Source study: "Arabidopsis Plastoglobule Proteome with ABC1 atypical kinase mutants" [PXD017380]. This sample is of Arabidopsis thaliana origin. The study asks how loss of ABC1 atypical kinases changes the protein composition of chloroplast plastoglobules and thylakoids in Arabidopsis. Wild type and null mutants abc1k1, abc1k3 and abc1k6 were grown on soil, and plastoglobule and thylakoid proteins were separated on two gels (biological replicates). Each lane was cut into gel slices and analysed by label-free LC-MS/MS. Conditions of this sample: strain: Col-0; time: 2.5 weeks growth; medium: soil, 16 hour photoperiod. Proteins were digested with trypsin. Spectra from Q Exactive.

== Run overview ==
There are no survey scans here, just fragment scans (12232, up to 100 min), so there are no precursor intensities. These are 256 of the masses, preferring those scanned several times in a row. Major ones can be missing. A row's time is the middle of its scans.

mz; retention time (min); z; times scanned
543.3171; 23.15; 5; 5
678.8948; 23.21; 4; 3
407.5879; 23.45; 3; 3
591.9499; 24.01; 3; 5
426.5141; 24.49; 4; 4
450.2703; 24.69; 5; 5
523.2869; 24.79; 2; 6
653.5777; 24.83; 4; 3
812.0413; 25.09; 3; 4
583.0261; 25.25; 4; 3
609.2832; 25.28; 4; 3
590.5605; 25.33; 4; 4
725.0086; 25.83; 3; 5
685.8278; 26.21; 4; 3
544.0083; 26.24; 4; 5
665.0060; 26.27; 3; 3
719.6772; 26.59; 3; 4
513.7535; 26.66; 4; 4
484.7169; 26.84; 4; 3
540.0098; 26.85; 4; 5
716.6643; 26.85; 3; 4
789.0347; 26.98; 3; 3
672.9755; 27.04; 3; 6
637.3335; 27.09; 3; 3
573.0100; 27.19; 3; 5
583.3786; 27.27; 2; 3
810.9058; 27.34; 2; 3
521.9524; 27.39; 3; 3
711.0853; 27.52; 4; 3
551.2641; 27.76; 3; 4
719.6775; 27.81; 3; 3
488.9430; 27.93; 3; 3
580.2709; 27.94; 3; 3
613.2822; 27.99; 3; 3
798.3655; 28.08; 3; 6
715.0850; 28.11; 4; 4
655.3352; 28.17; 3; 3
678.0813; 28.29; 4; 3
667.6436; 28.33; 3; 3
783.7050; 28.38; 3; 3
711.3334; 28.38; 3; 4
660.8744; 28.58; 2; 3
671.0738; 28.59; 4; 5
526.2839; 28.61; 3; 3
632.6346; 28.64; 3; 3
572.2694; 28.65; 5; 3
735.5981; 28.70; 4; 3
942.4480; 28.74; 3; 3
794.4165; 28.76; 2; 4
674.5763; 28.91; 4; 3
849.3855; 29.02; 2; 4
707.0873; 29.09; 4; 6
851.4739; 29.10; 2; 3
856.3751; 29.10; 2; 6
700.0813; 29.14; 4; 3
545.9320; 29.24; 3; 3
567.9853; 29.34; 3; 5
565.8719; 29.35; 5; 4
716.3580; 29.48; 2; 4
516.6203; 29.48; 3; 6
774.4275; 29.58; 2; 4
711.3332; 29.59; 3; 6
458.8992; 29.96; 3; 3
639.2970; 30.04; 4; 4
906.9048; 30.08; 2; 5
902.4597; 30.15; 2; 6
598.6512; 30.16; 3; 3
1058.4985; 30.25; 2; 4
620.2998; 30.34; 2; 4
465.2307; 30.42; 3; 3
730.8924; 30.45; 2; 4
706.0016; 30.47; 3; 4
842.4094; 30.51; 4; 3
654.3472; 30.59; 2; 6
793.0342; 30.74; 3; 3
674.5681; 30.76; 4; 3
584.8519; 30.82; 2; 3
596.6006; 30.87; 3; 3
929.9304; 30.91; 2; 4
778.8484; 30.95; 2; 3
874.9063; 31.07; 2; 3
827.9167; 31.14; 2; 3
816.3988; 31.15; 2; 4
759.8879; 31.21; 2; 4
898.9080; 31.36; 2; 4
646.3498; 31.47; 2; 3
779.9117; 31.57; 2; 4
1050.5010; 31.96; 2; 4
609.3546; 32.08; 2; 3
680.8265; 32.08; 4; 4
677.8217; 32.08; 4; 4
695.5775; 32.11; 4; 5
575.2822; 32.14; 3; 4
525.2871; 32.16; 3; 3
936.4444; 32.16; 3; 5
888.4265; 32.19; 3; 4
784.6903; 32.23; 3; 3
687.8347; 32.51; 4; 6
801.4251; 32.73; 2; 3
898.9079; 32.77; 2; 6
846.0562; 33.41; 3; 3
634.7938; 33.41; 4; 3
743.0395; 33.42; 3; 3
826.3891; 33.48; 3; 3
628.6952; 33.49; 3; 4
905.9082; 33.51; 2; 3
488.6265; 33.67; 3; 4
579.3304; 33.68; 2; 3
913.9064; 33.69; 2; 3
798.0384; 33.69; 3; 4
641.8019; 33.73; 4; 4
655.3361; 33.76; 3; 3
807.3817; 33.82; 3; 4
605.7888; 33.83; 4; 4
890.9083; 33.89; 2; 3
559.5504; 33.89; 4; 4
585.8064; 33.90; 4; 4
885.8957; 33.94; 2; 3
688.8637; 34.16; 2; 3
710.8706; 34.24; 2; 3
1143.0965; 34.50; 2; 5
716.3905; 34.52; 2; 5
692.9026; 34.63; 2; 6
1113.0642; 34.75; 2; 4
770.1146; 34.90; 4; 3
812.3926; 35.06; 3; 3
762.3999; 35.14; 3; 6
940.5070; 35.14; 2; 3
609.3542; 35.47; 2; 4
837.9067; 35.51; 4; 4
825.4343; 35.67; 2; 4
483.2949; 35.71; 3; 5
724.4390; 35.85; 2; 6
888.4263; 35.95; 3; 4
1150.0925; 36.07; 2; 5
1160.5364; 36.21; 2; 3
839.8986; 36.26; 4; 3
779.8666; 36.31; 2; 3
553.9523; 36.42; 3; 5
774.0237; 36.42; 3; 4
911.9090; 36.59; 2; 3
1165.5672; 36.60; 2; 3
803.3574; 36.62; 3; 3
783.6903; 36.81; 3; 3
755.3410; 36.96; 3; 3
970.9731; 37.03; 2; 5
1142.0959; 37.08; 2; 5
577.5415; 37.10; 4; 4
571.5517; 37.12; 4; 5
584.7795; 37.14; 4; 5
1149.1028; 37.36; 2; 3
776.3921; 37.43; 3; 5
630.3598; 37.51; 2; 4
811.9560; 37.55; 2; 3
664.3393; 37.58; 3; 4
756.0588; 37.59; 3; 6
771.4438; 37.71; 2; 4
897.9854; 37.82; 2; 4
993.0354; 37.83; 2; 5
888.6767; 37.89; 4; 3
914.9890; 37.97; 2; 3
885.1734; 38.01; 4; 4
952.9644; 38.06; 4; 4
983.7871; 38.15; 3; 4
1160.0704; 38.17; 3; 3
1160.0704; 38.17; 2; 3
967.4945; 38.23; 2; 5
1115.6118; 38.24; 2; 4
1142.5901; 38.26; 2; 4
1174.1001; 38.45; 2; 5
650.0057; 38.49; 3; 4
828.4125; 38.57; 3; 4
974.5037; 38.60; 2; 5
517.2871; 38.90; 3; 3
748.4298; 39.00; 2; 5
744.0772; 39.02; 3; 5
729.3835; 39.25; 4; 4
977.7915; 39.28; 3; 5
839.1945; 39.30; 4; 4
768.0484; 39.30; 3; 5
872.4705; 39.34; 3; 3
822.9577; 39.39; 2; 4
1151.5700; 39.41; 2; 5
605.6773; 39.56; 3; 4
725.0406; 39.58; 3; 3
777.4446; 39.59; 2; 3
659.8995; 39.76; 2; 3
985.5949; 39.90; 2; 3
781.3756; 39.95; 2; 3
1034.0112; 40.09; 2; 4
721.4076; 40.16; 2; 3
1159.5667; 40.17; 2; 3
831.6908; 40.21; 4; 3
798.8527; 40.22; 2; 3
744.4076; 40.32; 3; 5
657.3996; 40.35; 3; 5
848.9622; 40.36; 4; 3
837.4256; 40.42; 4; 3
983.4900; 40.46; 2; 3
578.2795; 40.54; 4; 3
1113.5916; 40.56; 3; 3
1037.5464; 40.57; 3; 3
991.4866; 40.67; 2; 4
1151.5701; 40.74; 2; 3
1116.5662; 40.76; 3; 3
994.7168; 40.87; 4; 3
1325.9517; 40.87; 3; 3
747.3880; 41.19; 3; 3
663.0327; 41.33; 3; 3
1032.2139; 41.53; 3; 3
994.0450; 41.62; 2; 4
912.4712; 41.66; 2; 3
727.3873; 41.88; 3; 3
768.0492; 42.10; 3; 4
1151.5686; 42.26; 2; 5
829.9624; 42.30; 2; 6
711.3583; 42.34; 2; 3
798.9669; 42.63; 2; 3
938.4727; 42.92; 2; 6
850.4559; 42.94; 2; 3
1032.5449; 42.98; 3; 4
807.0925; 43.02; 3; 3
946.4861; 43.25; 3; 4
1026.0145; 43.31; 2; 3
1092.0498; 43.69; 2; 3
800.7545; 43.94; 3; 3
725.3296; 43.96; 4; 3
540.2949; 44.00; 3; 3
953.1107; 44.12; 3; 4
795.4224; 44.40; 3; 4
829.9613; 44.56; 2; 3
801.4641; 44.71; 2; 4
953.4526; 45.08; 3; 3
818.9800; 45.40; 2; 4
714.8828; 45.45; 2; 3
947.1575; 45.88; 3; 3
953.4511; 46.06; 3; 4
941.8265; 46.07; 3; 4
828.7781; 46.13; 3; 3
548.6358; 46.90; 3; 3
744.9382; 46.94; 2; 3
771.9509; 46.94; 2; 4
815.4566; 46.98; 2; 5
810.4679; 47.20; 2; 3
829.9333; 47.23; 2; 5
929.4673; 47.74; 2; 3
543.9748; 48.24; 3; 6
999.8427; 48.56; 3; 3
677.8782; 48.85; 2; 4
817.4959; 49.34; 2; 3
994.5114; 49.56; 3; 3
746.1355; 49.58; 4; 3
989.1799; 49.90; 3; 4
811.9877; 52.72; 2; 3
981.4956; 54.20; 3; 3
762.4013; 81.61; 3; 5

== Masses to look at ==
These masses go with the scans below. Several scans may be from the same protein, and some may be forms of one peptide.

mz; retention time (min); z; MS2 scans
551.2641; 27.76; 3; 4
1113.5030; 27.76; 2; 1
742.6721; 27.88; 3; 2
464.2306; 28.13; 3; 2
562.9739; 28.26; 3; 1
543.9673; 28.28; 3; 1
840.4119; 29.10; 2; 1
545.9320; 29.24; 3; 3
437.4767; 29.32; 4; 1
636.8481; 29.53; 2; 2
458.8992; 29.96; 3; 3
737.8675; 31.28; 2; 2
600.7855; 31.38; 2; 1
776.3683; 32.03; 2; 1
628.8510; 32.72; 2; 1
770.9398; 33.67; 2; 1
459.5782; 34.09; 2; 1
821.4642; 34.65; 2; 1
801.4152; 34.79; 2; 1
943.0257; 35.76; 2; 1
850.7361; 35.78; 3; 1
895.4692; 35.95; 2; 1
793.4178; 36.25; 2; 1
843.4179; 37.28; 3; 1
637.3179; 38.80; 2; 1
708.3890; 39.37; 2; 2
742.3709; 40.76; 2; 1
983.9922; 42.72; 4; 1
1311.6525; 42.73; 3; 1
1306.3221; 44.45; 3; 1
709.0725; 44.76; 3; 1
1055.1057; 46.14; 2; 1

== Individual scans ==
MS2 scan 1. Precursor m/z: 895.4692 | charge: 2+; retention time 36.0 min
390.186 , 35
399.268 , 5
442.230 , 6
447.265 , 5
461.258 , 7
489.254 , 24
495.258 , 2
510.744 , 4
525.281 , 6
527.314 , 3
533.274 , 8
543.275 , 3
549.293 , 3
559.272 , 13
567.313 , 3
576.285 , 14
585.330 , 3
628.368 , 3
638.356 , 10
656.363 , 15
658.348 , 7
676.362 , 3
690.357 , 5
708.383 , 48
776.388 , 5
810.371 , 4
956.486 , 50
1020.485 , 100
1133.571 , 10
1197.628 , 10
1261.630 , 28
Putative peptide: TLLAEGAIPM[+15.9949]GSVAWEK via the M+1 peak (80%) or TLLAEGAIP[+15.9949]MGSVAWEK via the M+1 peak (5%)
The fragments leave the site open.
Annotation under the best match: 510.744: y9++, 533.274: y4, 567.313: b6-H2O, 585.330: b6, 628.368: a7, 638.356: b7-H2O, 656.363: b7, 956.486: y9-CH4SO, 1020.485: y9, 1133.571: y10, 1197.628: y12-CH4SO, 1261.630: y12

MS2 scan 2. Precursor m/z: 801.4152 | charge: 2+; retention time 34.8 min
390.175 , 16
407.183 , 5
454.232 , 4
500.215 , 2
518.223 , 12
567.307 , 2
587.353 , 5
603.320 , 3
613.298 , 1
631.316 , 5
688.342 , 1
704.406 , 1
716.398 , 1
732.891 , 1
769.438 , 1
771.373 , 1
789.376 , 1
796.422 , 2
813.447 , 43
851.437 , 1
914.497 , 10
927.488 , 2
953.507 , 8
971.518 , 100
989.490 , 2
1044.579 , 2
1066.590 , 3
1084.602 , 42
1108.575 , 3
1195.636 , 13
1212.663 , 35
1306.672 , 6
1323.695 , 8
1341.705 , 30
Putative peptide: M[+15.9949]LEQIGTPEALDLR (99%)
Annotation: 390.175: b3, 454.232: b4-CH4SO, 500.215: b4-H2O, 518.223: b4, 587.353: y5, 603.320: a5, 613.298: b5-H2O, 631.316: b5, 688.342: b6, 716.398: y6, 771.373: b7-H2O, 789.376: b7, 796.422: y7-NH3, 813.447: y7, 914.497: y8, 953.507: y9-H2O, 971.518: y9, 1066.590: y10-H2O, 1084.602: y10, 1195.636: y11-NH3, 1212.663: y11, 1323.695: y12-H2O, 1341.705: y12

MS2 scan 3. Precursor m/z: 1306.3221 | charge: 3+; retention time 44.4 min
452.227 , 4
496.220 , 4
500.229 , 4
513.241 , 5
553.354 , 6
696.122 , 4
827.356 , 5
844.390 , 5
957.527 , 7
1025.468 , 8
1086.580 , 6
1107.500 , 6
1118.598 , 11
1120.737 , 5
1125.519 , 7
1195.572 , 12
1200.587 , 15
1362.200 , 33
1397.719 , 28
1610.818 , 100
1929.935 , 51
Putative peptide: NPAYSDTLYVAPLIGPDTVSTMPDQALEAFADHGIVK (60%)
Annotation: 553.354: y5, 844.390: b8-H2O, 957.527: y9, 1025.468: b9, 1086.580: y10, 1107.500: b10-NH3, 1195.572: b11, 1610.818: y15, 1929.935: y18

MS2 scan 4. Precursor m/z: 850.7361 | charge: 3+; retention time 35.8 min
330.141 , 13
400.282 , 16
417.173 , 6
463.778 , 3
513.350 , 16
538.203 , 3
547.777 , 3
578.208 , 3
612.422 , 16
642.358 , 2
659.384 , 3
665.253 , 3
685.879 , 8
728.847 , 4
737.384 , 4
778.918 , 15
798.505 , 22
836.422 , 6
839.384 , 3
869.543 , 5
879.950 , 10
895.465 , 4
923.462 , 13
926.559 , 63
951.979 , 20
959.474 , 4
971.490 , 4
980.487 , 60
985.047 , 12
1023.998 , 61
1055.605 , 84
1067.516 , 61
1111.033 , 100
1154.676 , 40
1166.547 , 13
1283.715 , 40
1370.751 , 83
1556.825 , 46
Putative peptide: NSQSSSGGSSDWSEVEGAWVLKPR (99%)
Annotation: 330.141: b3, 417.173: b4, 463.778: y8++, 513.350: y4, 612.422: y5, 642.358: y11++, 685.879: y12++, 778.918: y13++, 798.505: y6, 836.422: y14++, 869.543: y7, 879.950: y15++, 923.462: y16++, 926.559: y8, 951.979: y17++, 971.490: y18-H2O++, 980.487: y18++, 1023.998: y19++, 1055.605: y9, 1067.516: y20++, 1111.033: y21++, 1154.676: y10, 1166.547: y22-NH3++, 1283.715: y11, 1370.751: y12, 1556.825: y13

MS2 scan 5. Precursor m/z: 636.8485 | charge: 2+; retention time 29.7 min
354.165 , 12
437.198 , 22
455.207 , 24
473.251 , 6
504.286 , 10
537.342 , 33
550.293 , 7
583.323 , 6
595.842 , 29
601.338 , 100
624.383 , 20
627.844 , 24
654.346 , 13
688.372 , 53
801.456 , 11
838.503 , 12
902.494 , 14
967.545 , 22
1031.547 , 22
Putative peptide: QLETLSPPIM[+15.9949]K (99%)
Annotation: 354.165: b3-NH3, 504.286: y4, 537.342: y5-CH4SO, 601.338: y5, 627.844: parent-H2O++, 654.346: b6-H2O, 688.372: y6, 801.456: y7, 838.503: y8-CH4SO, 967.545: y9-CH4SO, 1031.547: y9

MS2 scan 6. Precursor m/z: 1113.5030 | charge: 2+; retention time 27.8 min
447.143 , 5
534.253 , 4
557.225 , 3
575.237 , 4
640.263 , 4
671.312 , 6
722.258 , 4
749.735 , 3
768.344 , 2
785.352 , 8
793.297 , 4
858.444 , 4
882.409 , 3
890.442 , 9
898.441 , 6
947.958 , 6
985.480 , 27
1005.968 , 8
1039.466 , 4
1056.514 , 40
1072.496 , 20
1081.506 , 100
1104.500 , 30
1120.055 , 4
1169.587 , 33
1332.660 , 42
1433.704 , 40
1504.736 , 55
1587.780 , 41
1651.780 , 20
Putative peptide: TDDDKM[+15.9949]ATYLASLNHEETR (99%)
Annotation: 447.143: b4, 534.253: y4, 557.225: b5-H2O, 575.237: b5, 671.312: y5, 722.258: b6, 785.352: y6, 793.297: b7, 858.444: y15-CH4SO++, 890.442: y15++, 898.441: y7, 947.958: y16++, 985.480: y8, 1039.466: y9-NH3, 1056.514: y9, 1081.506: parent-CH4SO++, 1104.500: parent-H2O++, 1169.587: y10, 1332.660: y11, 1433.704: y12, 1504.736: y13, 1587.780: y14-CH4SO, 1651.780: y14

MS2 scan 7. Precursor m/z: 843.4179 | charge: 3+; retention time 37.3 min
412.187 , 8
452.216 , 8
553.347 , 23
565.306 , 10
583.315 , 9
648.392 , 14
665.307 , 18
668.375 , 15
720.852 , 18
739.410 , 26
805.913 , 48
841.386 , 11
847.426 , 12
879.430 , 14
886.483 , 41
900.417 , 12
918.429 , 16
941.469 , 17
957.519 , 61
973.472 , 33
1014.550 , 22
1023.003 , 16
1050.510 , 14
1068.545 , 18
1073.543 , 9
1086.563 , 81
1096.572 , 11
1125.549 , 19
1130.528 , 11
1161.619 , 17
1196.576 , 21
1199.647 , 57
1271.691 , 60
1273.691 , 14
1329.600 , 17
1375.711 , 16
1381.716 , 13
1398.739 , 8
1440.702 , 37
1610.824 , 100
Putative peptide: IGPDTVSTM[+15.9949]PDQALEAFADHGIVK (99%)
Annotation: 412.187: int. PDQA, 553.347: y5, 565.306: b6-H2O, 583.315: b6, 668.375: y6, 739.410: y7, 805.913: y15++, 879.430: y16++, 886.483: y8, 900.417: b9-H2O, 918.429: b9, 941.469: y18-CH4SO++, 957.519: y9, 973.472: y18++, 1023.003: y19++, 1068.545: y10-H2O, 1073.543: y20++, 1086.563: y10, 1199.647: y11, 1329.600: b13, 1381.716: y13-NH3, 1398.739: y13, 1610.824: y15

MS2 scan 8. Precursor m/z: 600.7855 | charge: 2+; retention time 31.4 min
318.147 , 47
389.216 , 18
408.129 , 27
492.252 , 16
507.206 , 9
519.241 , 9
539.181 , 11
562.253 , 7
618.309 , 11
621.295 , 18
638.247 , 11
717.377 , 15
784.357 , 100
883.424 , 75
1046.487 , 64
Putative peptide: GPYVYEDMVK (99%)
Annotation: 318.147: b3, 492.252: y4, 539.181: int. YEDM, 621.295: y5, 784.357: y6, 883.424: y7, 1046.487: y8

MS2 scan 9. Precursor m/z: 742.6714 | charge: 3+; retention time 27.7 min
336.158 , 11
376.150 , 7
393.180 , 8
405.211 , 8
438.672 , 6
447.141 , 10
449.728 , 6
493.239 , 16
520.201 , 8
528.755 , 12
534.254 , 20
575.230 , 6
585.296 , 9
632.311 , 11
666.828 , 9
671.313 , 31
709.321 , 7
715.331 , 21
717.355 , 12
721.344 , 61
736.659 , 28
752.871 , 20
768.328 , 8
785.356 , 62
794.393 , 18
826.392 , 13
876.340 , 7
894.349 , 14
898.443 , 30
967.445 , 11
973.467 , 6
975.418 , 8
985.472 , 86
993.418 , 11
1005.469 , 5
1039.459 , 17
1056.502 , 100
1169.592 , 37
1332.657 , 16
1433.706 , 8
The same neutral mass as scan 6, at another charge and at about the same time. The peaks in common include that scan's y5, y6, y7, y8, y9, y10, y11 and y12.
Putative peptide: TDDDKM[+15.9949]ATYLASLNHEETR (99%)
Annotation: 336.158: y5++, 393.180: y6++, 405.211: y3, 438.672: b8-H2O++, 447.141: b4, 449.728: y7++, 493.239: y8++, 520.201: b9-H2O++, 528.755: y9++, 534.254: y4, 575.230: b5, 585.296: y10++, 666.828: y11++, 671.313: y5, 717.355: y12++, 721.344: b13++, 736.659: parent-H2O+++, 752.871: y13++, 768.328: y6-NH3, 785.356: y6, 794.393: y14-CH4SO++, 826.392: y14++, 876.340: b8-H2O, 894.349: b8, 898.443: y7, 967.445: y8-H2O, 973.467: y17-CH4SO++, 985.472: y8, 993.418: b9-CH4SO, 1005.469: y17++, 1056.502: y9, 1169.592: y10, 1332.657: y11, 1433.706: y12

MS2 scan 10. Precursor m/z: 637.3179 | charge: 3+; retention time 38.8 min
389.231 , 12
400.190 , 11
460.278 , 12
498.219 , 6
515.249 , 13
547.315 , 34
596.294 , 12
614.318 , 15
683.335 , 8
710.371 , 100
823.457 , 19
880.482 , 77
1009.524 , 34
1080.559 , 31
Putative peptide: TIDANVSEAEGIYSALEK (99%)
Annotation: 460.278: y4, 498.219: b5-NH3, 515.249: b5, 547.315: y5, 614.318: b6, 683.335: b7-H2O, 710.371: y6, 823.457: y7, 880.482: y8, 1009.524: y9, 1080.559: y10

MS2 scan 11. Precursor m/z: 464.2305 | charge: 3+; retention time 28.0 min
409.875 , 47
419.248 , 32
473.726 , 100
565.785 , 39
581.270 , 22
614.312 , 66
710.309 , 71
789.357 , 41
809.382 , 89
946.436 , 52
Putative peptide: not identified

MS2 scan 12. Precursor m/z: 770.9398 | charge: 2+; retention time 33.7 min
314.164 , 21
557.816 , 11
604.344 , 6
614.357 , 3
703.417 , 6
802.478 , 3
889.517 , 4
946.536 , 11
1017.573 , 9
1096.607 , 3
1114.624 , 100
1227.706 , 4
Putative peptide: LAELPAGSVVGTASLR (99%)
Annotation: 557.816: y12++, 604.344: y6, 614.357: y13++, 703.417: y7, 802.478: y8, 889.517: y9, 946.536: y10, 1017.573: y11, 1096.607: y12-H2O, 1114.624: y12, 1227.706: y13

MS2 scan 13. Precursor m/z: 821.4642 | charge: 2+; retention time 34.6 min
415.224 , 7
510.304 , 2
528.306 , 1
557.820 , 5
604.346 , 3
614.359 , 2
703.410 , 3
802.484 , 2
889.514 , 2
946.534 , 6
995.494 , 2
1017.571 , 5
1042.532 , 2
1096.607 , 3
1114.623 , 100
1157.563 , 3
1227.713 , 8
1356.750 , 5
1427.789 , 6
Against scan 12, this peptide measures about 101.05 Da heavier. Shared peaks include scan 12's y8, y9, y10, y11, y12, y12++, y13 and y13++.
Putative peptide: TLAELPAGSVVGTASLR (99%)
Annotation: 415.224: b4, 528.306: b5, 557.820: y12++, 604.346: y6, 614.359: y13++, 703.410: y7, 802.484: y8, 889.514: y9, 946.534: y10, 1017.571: y11, 1096.607: y12-H2O, 1114.623: y12, 1227.713: y13, 1356.750: y14, 1427.789: y15

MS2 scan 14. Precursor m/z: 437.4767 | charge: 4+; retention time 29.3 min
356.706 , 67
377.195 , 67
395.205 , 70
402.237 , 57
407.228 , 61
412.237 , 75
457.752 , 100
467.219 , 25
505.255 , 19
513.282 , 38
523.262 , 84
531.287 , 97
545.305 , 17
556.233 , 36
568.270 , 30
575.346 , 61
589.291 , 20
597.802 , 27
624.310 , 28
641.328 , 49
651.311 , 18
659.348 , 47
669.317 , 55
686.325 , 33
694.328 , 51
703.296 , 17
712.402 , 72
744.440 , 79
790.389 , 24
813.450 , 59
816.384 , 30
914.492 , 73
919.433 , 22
Putative peptide: GHSLQYFTTHTDLVK (98%)
Annotation: 356.706: y6++, 377.195: b4-H2O, 395.205: b4, 407.228: y7++, 457.752: y8++, 505.255: b5-H2O, 523.262: b5, 531.287: y9++, 575.346: y5, 686.325: b6, 712.402: y6, 813.450: y7, 914.492: y8

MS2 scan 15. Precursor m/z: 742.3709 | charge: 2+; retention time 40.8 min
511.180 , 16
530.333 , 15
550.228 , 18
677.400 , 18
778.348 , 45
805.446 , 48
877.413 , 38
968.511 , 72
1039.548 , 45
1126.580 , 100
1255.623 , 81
Putative peptide: DIESAYW[+31.9898]ELVVK (35%)
Annotation: 511.180: int. YW[+31.9898]E, 805.446: y6, 968.511: y7, 1039.548: y8, 1126.580: y9, 1255.623: y10

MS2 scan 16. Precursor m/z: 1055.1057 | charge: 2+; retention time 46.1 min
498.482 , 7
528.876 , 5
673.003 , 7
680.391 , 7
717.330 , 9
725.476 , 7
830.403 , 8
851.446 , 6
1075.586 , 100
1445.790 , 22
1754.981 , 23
Putative peptide: QILPLVEQLPPLYMDLVK (60%)
Annotation: 717.330: int. PPLYMD, 1075.586: y9, 1445.790: y12, 1754.981: y15

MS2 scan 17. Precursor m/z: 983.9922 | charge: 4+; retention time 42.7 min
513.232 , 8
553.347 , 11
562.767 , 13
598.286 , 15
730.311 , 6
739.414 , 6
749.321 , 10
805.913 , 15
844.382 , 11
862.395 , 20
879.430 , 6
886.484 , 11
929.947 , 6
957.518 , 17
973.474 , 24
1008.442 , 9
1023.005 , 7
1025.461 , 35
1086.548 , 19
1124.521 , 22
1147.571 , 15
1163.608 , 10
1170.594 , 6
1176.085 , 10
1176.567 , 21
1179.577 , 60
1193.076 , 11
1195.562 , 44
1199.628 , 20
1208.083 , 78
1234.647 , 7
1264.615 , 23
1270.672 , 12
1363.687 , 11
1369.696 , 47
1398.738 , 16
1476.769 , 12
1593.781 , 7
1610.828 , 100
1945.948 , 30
Compared with scan 7, this peptide measures about 1404.71 Da heavier. Shared peaks include scan 7's y10, y11, y13, y15, y15++, y16++, y18++ and y19++.
Putative peptide: NPAYSDTLYVAPLIGPDTVSTM[+15.9949]PDQALEAFADHGIVK (99%)
Annotation: 553.347: y5, 739.414: y7, 749.321: b7, 805.913: y15++, 844.382: b8-H2O, 862.395: b8, 879.430: y16++, 886.484: y8, 929.947: y17++, 957.518: y9, 973.474: y18++, 1008.442: b9-NH3, 1023.005: y19++, 1025.461: b9, 1086.548: y10, 1124.521: b10, 1147.571: y22-CH4SO++, 1176.085: y23-CH4SO++, 1179.577: y22++, 1195.562: b11, 1199.628: y11, 1208.083: y23++, 1264.615: y24++, 1270.672: y12, 1369.696: y26++, 1398.738: y13, 1593.781: y15-NH3, 1610.828: y15, 1945.948: y18

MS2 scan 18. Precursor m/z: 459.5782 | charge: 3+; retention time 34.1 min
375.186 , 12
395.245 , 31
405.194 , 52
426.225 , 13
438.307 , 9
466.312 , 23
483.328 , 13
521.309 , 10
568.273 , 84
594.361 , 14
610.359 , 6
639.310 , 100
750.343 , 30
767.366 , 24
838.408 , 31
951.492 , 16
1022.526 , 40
Putative peptide: GSPLALAQAYETR (99%)
Annotation: 375.186: y6-H2O++, 521.309: b6-H2O, 568.273: y4, 594.361: int. PLALAQ, 610.359: b7, 639.310: y5, 750.343: y6-NH3, 767.366: y6, 838.408: y7, 951.492: y8, 1022.526: y9

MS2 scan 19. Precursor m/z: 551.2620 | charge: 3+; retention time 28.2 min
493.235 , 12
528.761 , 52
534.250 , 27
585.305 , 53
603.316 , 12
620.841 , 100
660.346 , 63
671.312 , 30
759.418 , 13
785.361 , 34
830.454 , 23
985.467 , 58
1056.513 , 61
Against scan 6, the neutral mass is about 574.23 Da lighter. Recurring here: that scan's y4, y5, y6, y8 and y9.
Putative peptide: M[+15.9949]ATYLASLNHEETR (90%)
Annotation: 493.235: y8++, 528.761: y9++, 534.250: y4, 585.305: y10++, 603.316: b6-CH4SO, 671.312: y5, 785.361: y6, 985.467: y8, 1056.513: y9

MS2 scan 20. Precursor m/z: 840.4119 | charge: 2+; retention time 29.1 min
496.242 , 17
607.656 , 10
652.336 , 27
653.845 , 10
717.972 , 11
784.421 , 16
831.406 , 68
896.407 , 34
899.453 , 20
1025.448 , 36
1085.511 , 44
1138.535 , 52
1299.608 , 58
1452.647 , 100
Putative peptide: KVGEQLEDEGVDSFK (99%)
Annotation: 496.242: y4, 652.336: y6, 784.421: b7, 831.406: parent-H2O++, 896.407: y8, 899.453: b8, 1025.448: y9, 1085.511: b10, 1138.535: y10, 1299.608: b12, 1452.647: y13

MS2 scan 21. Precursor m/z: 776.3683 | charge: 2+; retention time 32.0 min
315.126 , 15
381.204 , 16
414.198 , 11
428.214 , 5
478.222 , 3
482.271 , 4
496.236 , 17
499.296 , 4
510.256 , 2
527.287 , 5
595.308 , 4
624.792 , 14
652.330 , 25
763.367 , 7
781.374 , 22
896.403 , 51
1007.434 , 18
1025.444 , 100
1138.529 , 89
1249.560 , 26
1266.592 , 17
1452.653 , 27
Compared with scan 20, the neutral mass is about 128.09 Da lighter. Recurring here: that scan's y4, y6, y8, y9, y10 and y13.
Putative peptide: VGEQLEDEGVDSFK (90%)
Annotation: 414.198: b4, 428.214: int. GEQL, 496.236: y4, 510.256: b5-NH3, 527.287: b5, 595.308: y5, 624.792: y11-H2O++, 652.330: y6, 763.367: y7-H2O, 781.374: y7, 896.403: y8, 1007.434: y9-H2O, 1025.444: y9, 1138.529: y10, 1249.560: y11-NH3, 1266.592: y11, 1452.653: y13

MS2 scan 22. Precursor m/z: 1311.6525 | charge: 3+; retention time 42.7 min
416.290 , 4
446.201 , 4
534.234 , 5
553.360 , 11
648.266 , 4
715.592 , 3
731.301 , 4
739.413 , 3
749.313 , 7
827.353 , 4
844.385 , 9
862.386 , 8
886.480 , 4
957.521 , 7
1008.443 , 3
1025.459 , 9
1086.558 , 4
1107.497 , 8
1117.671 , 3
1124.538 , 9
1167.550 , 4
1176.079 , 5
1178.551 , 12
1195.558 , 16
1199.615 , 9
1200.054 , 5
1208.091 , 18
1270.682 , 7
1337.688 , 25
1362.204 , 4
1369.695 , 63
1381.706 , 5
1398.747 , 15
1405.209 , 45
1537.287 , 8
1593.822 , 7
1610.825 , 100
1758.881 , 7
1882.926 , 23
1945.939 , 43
Same neutral mass as scan 17, in a different charge state and at about the same time. The peaks in common include scan 17's y9, y10, y12, y13, y15, y18, y23++ and y26++.
Putative peptide: NPAYSDTLYVAPLIGPDTVSTM[+15.9949]PDQALEAFADHGIVK (90%)
Annotation: 416.290: y4, 446.201: b4, 648.266: b6, 731.301: b7-H2O, 739.413: y7, 749.313: b7, 844.385: b8-H2O, 862.386: b8, 886.480: y8, 957.521: y9, 1008.443: b9-NH3, 1025.459: b9, 1086.558: y10, 1107.497: b10-NH3, 1124.538: b10, 1176.079: y23-CH4SO++, 1178.551: b11-NH3, 1195.558: b11, 1208.091: y23++, 1270.682: y12, 1337.688: y26-CH4SO++, 1369.695: y26++, 1381.706: y13-NH3, 1398.747: y13, 1405.209: y27++, 1610.825: y15, 1945.939: y18

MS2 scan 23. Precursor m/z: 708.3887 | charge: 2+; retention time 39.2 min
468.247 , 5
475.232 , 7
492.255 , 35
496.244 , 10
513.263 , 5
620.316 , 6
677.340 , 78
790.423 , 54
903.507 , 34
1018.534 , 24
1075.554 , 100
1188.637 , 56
Putative peptide: LNLGDLIGQPYGR (99%)
Annotation: 475.232: y4-NH3, 492.255: y4, 496.244: b5-NH3, 513.263: b5, 620.316: y5, 677.340: y6, 790.423: y7, 903.507: y8, 1018.534: y9, 1075.554: y10, 1188.637: y11

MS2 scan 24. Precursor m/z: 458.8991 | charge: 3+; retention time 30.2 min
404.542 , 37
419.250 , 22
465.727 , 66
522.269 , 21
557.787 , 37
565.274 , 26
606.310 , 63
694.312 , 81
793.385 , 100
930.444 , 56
Putative peptide: YPALHVEENFR (99%)
Annotation: 404.542: y10+++, 465.727: y7++, 522.269: y8++, 557.787: y9++, 565.274: y4, 606.310: y10++, 694.312: y5, 793.385: y6, 930.444: y7

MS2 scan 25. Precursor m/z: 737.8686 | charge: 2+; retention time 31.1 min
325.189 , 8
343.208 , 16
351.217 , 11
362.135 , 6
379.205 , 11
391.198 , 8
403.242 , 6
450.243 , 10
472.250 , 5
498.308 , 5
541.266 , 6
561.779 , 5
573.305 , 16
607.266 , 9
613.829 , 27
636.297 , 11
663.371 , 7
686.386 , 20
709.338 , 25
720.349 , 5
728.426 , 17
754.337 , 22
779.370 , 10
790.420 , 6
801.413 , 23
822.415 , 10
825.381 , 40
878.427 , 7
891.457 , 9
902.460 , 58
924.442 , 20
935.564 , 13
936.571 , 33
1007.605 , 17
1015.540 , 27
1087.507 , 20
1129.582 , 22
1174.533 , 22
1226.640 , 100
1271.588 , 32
Putative peptide: M[+15.9949]TPNITDITEPAR (99%)
Annotation: 325.189: int. PNI, 343.208: y3, 472.250: y4, 541.266: int. PNITD, 573.305: y5, 613.829: y11++, 686.386: y6, 801.413: y7, 902.460: y8, 1015.540: y9, 1129.582: y10, 1226.640: y11

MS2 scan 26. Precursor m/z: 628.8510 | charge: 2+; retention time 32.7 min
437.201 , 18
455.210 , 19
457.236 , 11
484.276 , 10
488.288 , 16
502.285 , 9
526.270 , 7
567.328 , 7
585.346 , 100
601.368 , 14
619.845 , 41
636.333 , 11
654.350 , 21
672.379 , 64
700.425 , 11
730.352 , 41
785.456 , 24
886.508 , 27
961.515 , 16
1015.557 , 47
Relative to scan 5, the neutral mass is about 15.99 Da lighter. Shifted by that mass: that scan's y4 to 488.288, y5 to 585.346, y6 to 672.379, y7 to 785.456, y9 to 1015.557.
Putative peptide: QLETLSPPIMK (99%)
Annotation: 455.210: b4-NH3, 488.288: y4, 585.346: y5, 619.845: parent-H2O++, 654.350: b6-H2O, 672.379: y6, 785.456: y7, 886.508: y8, 1015.557: y9

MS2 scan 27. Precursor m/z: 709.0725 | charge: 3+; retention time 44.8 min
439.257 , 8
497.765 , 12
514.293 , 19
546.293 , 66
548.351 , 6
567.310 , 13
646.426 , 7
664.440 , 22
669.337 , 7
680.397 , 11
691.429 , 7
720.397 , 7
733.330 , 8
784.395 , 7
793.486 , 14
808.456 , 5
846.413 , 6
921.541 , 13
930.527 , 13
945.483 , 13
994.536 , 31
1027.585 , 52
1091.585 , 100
Putative peptide: QILPLVEQLPPLYM[+15.9949]DLVK (90%)
Annotation: 439.257: int. PLVE, 497.765: y8++, 514.293: y9-CH4SO++, 546.293: y9++, 548.351: b5-NH3, 646.426: b6-H2O, 664.440: b6, 680.397: int. PLVEQL, 720.397: y6-CH4SO, 784.395: y6, 793.486: b7, 921.541: b8, 930.527: y8-CH4SO, 994.536: y8, 1027.585: y9-CH4SO, 1091.585: y9

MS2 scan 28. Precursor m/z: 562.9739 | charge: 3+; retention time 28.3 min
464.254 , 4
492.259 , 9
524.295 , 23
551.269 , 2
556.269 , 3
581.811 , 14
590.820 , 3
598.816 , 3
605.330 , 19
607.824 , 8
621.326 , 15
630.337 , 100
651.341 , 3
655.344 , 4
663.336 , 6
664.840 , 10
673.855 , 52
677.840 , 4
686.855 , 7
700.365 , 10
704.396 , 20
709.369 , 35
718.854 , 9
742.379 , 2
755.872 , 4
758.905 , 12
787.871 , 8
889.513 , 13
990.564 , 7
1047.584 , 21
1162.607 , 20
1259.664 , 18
Putative peptide: GLVASPDGTK[+57.0215]VLETSR (90%)
Annotation: 492.259: b10++, 524.295: y9++, 581.811: y10++, 605.330: y5, 621.326: y11-H2O++, 630.337: y11++, 655.344: int. PDGTK[+57.0215]V, 664.840: y12-H2O++, 673.855: y12++, 700.365: y13-H2O++, 704.396: y6, 709.369: y13++, 758.905: y14++, 889.513: y7, 990.564: y8, 1047.584: y9, 1162.607: y10, 1259.664: y11

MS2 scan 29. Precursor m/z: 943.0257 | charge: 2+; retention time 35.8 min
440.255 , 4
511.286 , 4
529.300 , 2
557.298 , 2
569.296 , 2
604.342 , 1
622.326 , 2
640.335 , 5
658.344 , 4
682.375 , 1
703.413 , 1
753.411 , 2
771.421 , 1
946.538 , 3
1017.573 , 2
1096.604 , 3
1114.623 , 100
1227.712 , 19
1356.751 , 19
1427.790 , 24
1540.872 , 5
Against scan 13, this peptide measures about 243.12 Da heavier. The peaks in common include that scan's y6, y7, y10, y11, y12, y13, y14 and y15. Moved by the same mass: that scan's b4 to 658.344 (b7 here), b5 to 771.421 (b8 here).
Putative peptide: TAATLAELPAGSVVGTASLR (90%)
Annotation: 440.255: b5-H2O, 511.286: b6-H2O, 529.300: b6, 604.342: y6, 640.335: b7-H2O, 658.344: b7, 703.413: y7, 753.411: b8-H2O, 771.421: b8, 946.538: y10, 1017.573: y11, 1096.604: y12-H2O, 1114.623: y12, 1227.712: y13, 1356.751: y14, 1427.790: y15, 1540.872: y16

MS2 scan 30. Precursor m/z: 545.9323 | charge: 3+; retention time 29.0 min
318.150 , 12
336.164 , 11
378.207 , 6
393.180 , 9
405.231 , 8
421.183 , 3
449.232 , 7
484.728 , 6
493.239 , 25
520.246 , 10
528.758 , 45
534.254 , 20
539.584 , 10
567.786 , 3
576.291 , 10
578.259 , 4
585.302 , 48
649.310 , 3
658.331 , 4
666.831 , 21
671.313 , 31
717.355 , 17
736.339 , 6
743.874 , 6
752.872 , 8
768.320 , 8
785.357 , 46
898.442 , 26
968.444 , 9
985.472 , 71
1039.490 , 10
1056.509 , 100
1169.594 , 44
Compared with scan 19, the neutral mass is about 15.99 Da lighter. Recurring here: that scan's y4, y5, y6, y8, y8++, y9, y9++ and y10++.
Putative peptide: MATYLASLNHEETR (99%)
Annotation: 336.164: y5++, 393.180: y6++, 484.728: y8-NH3++, 493.239: y8++, 520.246: y9-NH3++, 528.758: y9++, 534.254: y4, 576.291: y10-H2O++, 585.302: y10++, 666.831: y11++, 671.313: y5, 717.355: y12++, 743.874: y13-H2O++, 752.872: y13++, 768.320: y6-NH3, 785.357: y6, 898.442: y7, 968.444: y8-NH3, 985.472: y8, 1039.490: y9-NH3, 1056.509: y9, 1169.594: y10

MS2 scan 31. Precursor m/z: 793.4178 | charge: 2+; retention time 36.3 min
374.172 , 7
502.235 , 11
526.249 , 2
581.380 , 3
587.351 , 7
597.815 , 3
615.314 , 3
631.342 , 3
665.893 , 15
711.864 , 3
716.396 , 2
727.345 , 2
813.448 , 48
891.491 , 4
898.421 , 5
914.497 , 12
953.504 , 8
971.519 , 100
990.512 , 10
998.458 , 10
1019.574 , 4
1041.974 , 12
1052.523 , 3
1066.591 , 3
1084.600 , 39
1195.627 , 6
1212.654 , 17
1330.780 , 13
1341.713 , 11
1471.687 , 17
Against scan 2, this peptide measures about 15.99 Da lighter. Shared peaks include that scan's y5, y6, y7, y8, y9, y10, y11 and y12. Moved by the same mass: that scan's b3 to 374.172, b4 to 502.235, b5 to 615.314.
Putative peptide: MLEQIGTPEALDLR (99%)
Annotation: 374.172: b3, 502.235: b4, 526.249: int. PEALD, 587.351: y5, 615.314: b5, 716.396: y6, 813.448: y7, 914.497: y8, 953.504: y9-H2O, 971.519: y9, 1052.523: b10-H2O, 1066.591: y10-H2O, 1084.600: y10, 1195.627: y11-NH3, 1212.654: y11, 1341.713: y12

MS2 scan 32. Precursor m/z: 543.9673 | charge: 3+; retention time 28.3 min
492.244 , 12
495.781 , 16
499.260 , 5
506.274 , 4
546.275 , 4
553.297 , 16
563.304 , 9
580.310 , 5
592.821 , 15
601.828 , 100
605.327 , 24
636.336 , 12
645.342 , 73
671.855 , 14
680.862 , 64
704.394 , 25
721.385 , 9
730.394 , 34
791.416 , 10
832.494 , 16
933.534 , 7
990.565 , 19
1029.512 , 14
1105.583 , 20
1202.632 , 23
Compared with scan 28, the neutral mass is about 57.02 Da lighter. The peaks in common include that scan's y5 and y6. Moved by the same mass, divided by the ion's charge: scan 28's y7 to 832.494, y8 to 933.534, y9 to 990.565, y9++ to 495.781, y10 to 1105.583.
Putative peptide: GLVASPDGTKVLETSR (99%)
Annotation: 492.244: y4, 495.781: y9++, 553.297: y10++, 592.821: y11-H2O++, 601.828: y11++, 605.327: y5, 636.336: y12-H2O++, 645.342: y12++, 671.855: y13-H2O++, 680.862: y13++, 704.394: y6, 721.385: y14-H2O++, 730.394: y14++, 832.494: y7, 933.534: y8, 990.565: y9, 1105.583: y10, 1202.632: y11

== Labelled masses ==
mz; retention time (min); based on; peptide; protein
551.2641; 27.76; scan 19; M[+15.9949]ATYLASLNHEETR; HEMC
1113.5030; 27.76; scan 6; TDDDKM[+15.9949]ATYLASLNHEETR; HEMC
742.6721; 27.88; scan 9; TDDDKM[+15.9949]ATYLASLNHEETR; HEMC
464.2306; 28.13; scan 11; unassigned; -
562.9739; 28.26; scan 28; GLVASPDGTK[+57.0215]VLETSR; HEMC
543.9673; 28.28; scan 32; GLVASPDGTKVLETSR; HEMC
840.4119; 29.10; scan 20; KVGEQLEDEGVDSFK; Transaldolase (A0A654G0W2)
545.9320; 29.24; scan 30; MATYLASLNHEETR; HEMC
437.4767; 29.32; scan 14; GHSLQYFTTHTDLVK; PYD1
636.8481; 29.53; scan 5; QLETLSPPIM[+15.9949]K; MCA23.20
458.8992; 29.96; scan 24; YPALHVEENFR; HEMC
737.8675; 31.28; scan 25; M[+15.9949]TPNITDITEPAR; PYD1
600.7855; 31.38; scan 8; GPYVYEDMVK; HEMC
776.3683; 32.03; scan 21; VGEQLEDEGVDSFK; Transaldolase (A0A654G0W2)
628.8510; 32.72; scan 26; QLETLSPPIMK; MCA23.20
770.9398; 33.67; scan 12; LAELPAGSVVGTASLR; HEMC
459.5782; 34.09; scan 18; GSPLALAQAYETR; HEMC
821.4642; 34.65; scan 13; TLAELPAGSVVGTASLR; HEMC
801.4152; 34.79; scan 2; M[+15.9949]LEQIGTPEALDLR; Transaldolase (A0A654G0W2)
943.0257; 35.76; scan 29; TAATLAELPAGSVVGTASLR; HEMC
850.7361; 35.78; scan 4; NSQSSSGGSSDWSEVEGAWVLKPR; MCA23.20
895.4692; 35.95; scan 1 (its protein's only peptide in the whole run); TLLAEGAIPM[+15.9949]GSVAWEK via the M+1 peak (site uncertain); At1g60990 (rests on one peptide)
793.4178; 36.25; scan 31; MLEQIGTPEALDLR; Transaldolase (A0A654G0W2)
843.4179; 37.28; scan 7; IGPDTVSTM[+15.9949]PDQALEAFADHGIVK; Transaldolase (A0A654G0W2)
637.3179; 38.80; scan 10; TIDANVSEAEGIYSALEK; Transaldolase (A0A654G0W2)
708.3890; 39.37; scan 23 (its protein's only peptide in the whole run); LNLGDLIGQPYGR; At1g60990 (rests on one peptide)
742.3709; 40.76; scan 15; DIESAYW[+31.9898]ELVVK (only a guess); Transaldolase (A0A654G0W2), if the peptide is right
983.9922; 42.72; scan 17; NPAYSDTLYVAPLIGPDTVSTM[+15.9949]PDQALEAFADHGIVK; Transaldolase (A0A654G0W2)
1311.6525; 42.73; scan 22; NPAYSDTLYVAPLIGPDTVSTM[+15.9949]PDQALEAFADHGIVK; Transaldolase (A0A654G0W2)
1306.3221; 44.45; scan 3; NPAYSDTLYVAPLIGPDTVSTMPDQALEAFADHGIVK (uncertain); Transaldolase (A0A654G0W2), if the peptide is right
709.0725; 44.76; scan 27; QILPLVEQLPPLYM[+15.9949]DLVK; MCA23.20
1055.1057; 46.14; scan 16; QILPLVEQLPPLYMDLVK (uncertain); MCA23.20, if the peptide is right

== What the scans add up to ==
- Scans 1 and 23: 2 peptides of Putative transferase At1g60990, chloroplastic (At1g60990, Q681Y3). These scans cover residues 228-240 and 279-295 of its 432 residues.
- Scans 2, 7, 10, 17, 20, 21, 22 and 31: 6 peptides of Transaldolase (AN1_LOCUS22108, A0A654G0W2). These scans cover residues 281-294, 340-376, 378-395 and 402-416 of its 438 residues. Scans 3 and 15 may belong here too.
- Scans 4, 5, 26 and 27: 3 peptides of AT5g47860/MCA23_20 (MCA23.20, Q9FIJ5). These scans cover residues 78-101 and 254-282 of its 431 residues. Scan 16 may belong here too.
- Scans 6, 8, 9, 12, 13, 18, 19, 24, 28, 29, 30 and 32: 9 peptides of Porphobilinogen deaminase, chloroplastic (HEMC, Q43316). These scans cover residues 81-93, 185-204, 213-223, 281-299, 336-351 and 353-362 of its 382 residues.
- Scans 14 and 25: 2 peptides of Dihydropyrimidine dehydrogenase (NADP(+)), chloroplastic (PYD1, Q9LVI9). These scans cover residues 230-242 and 375-389 of its 426 residues.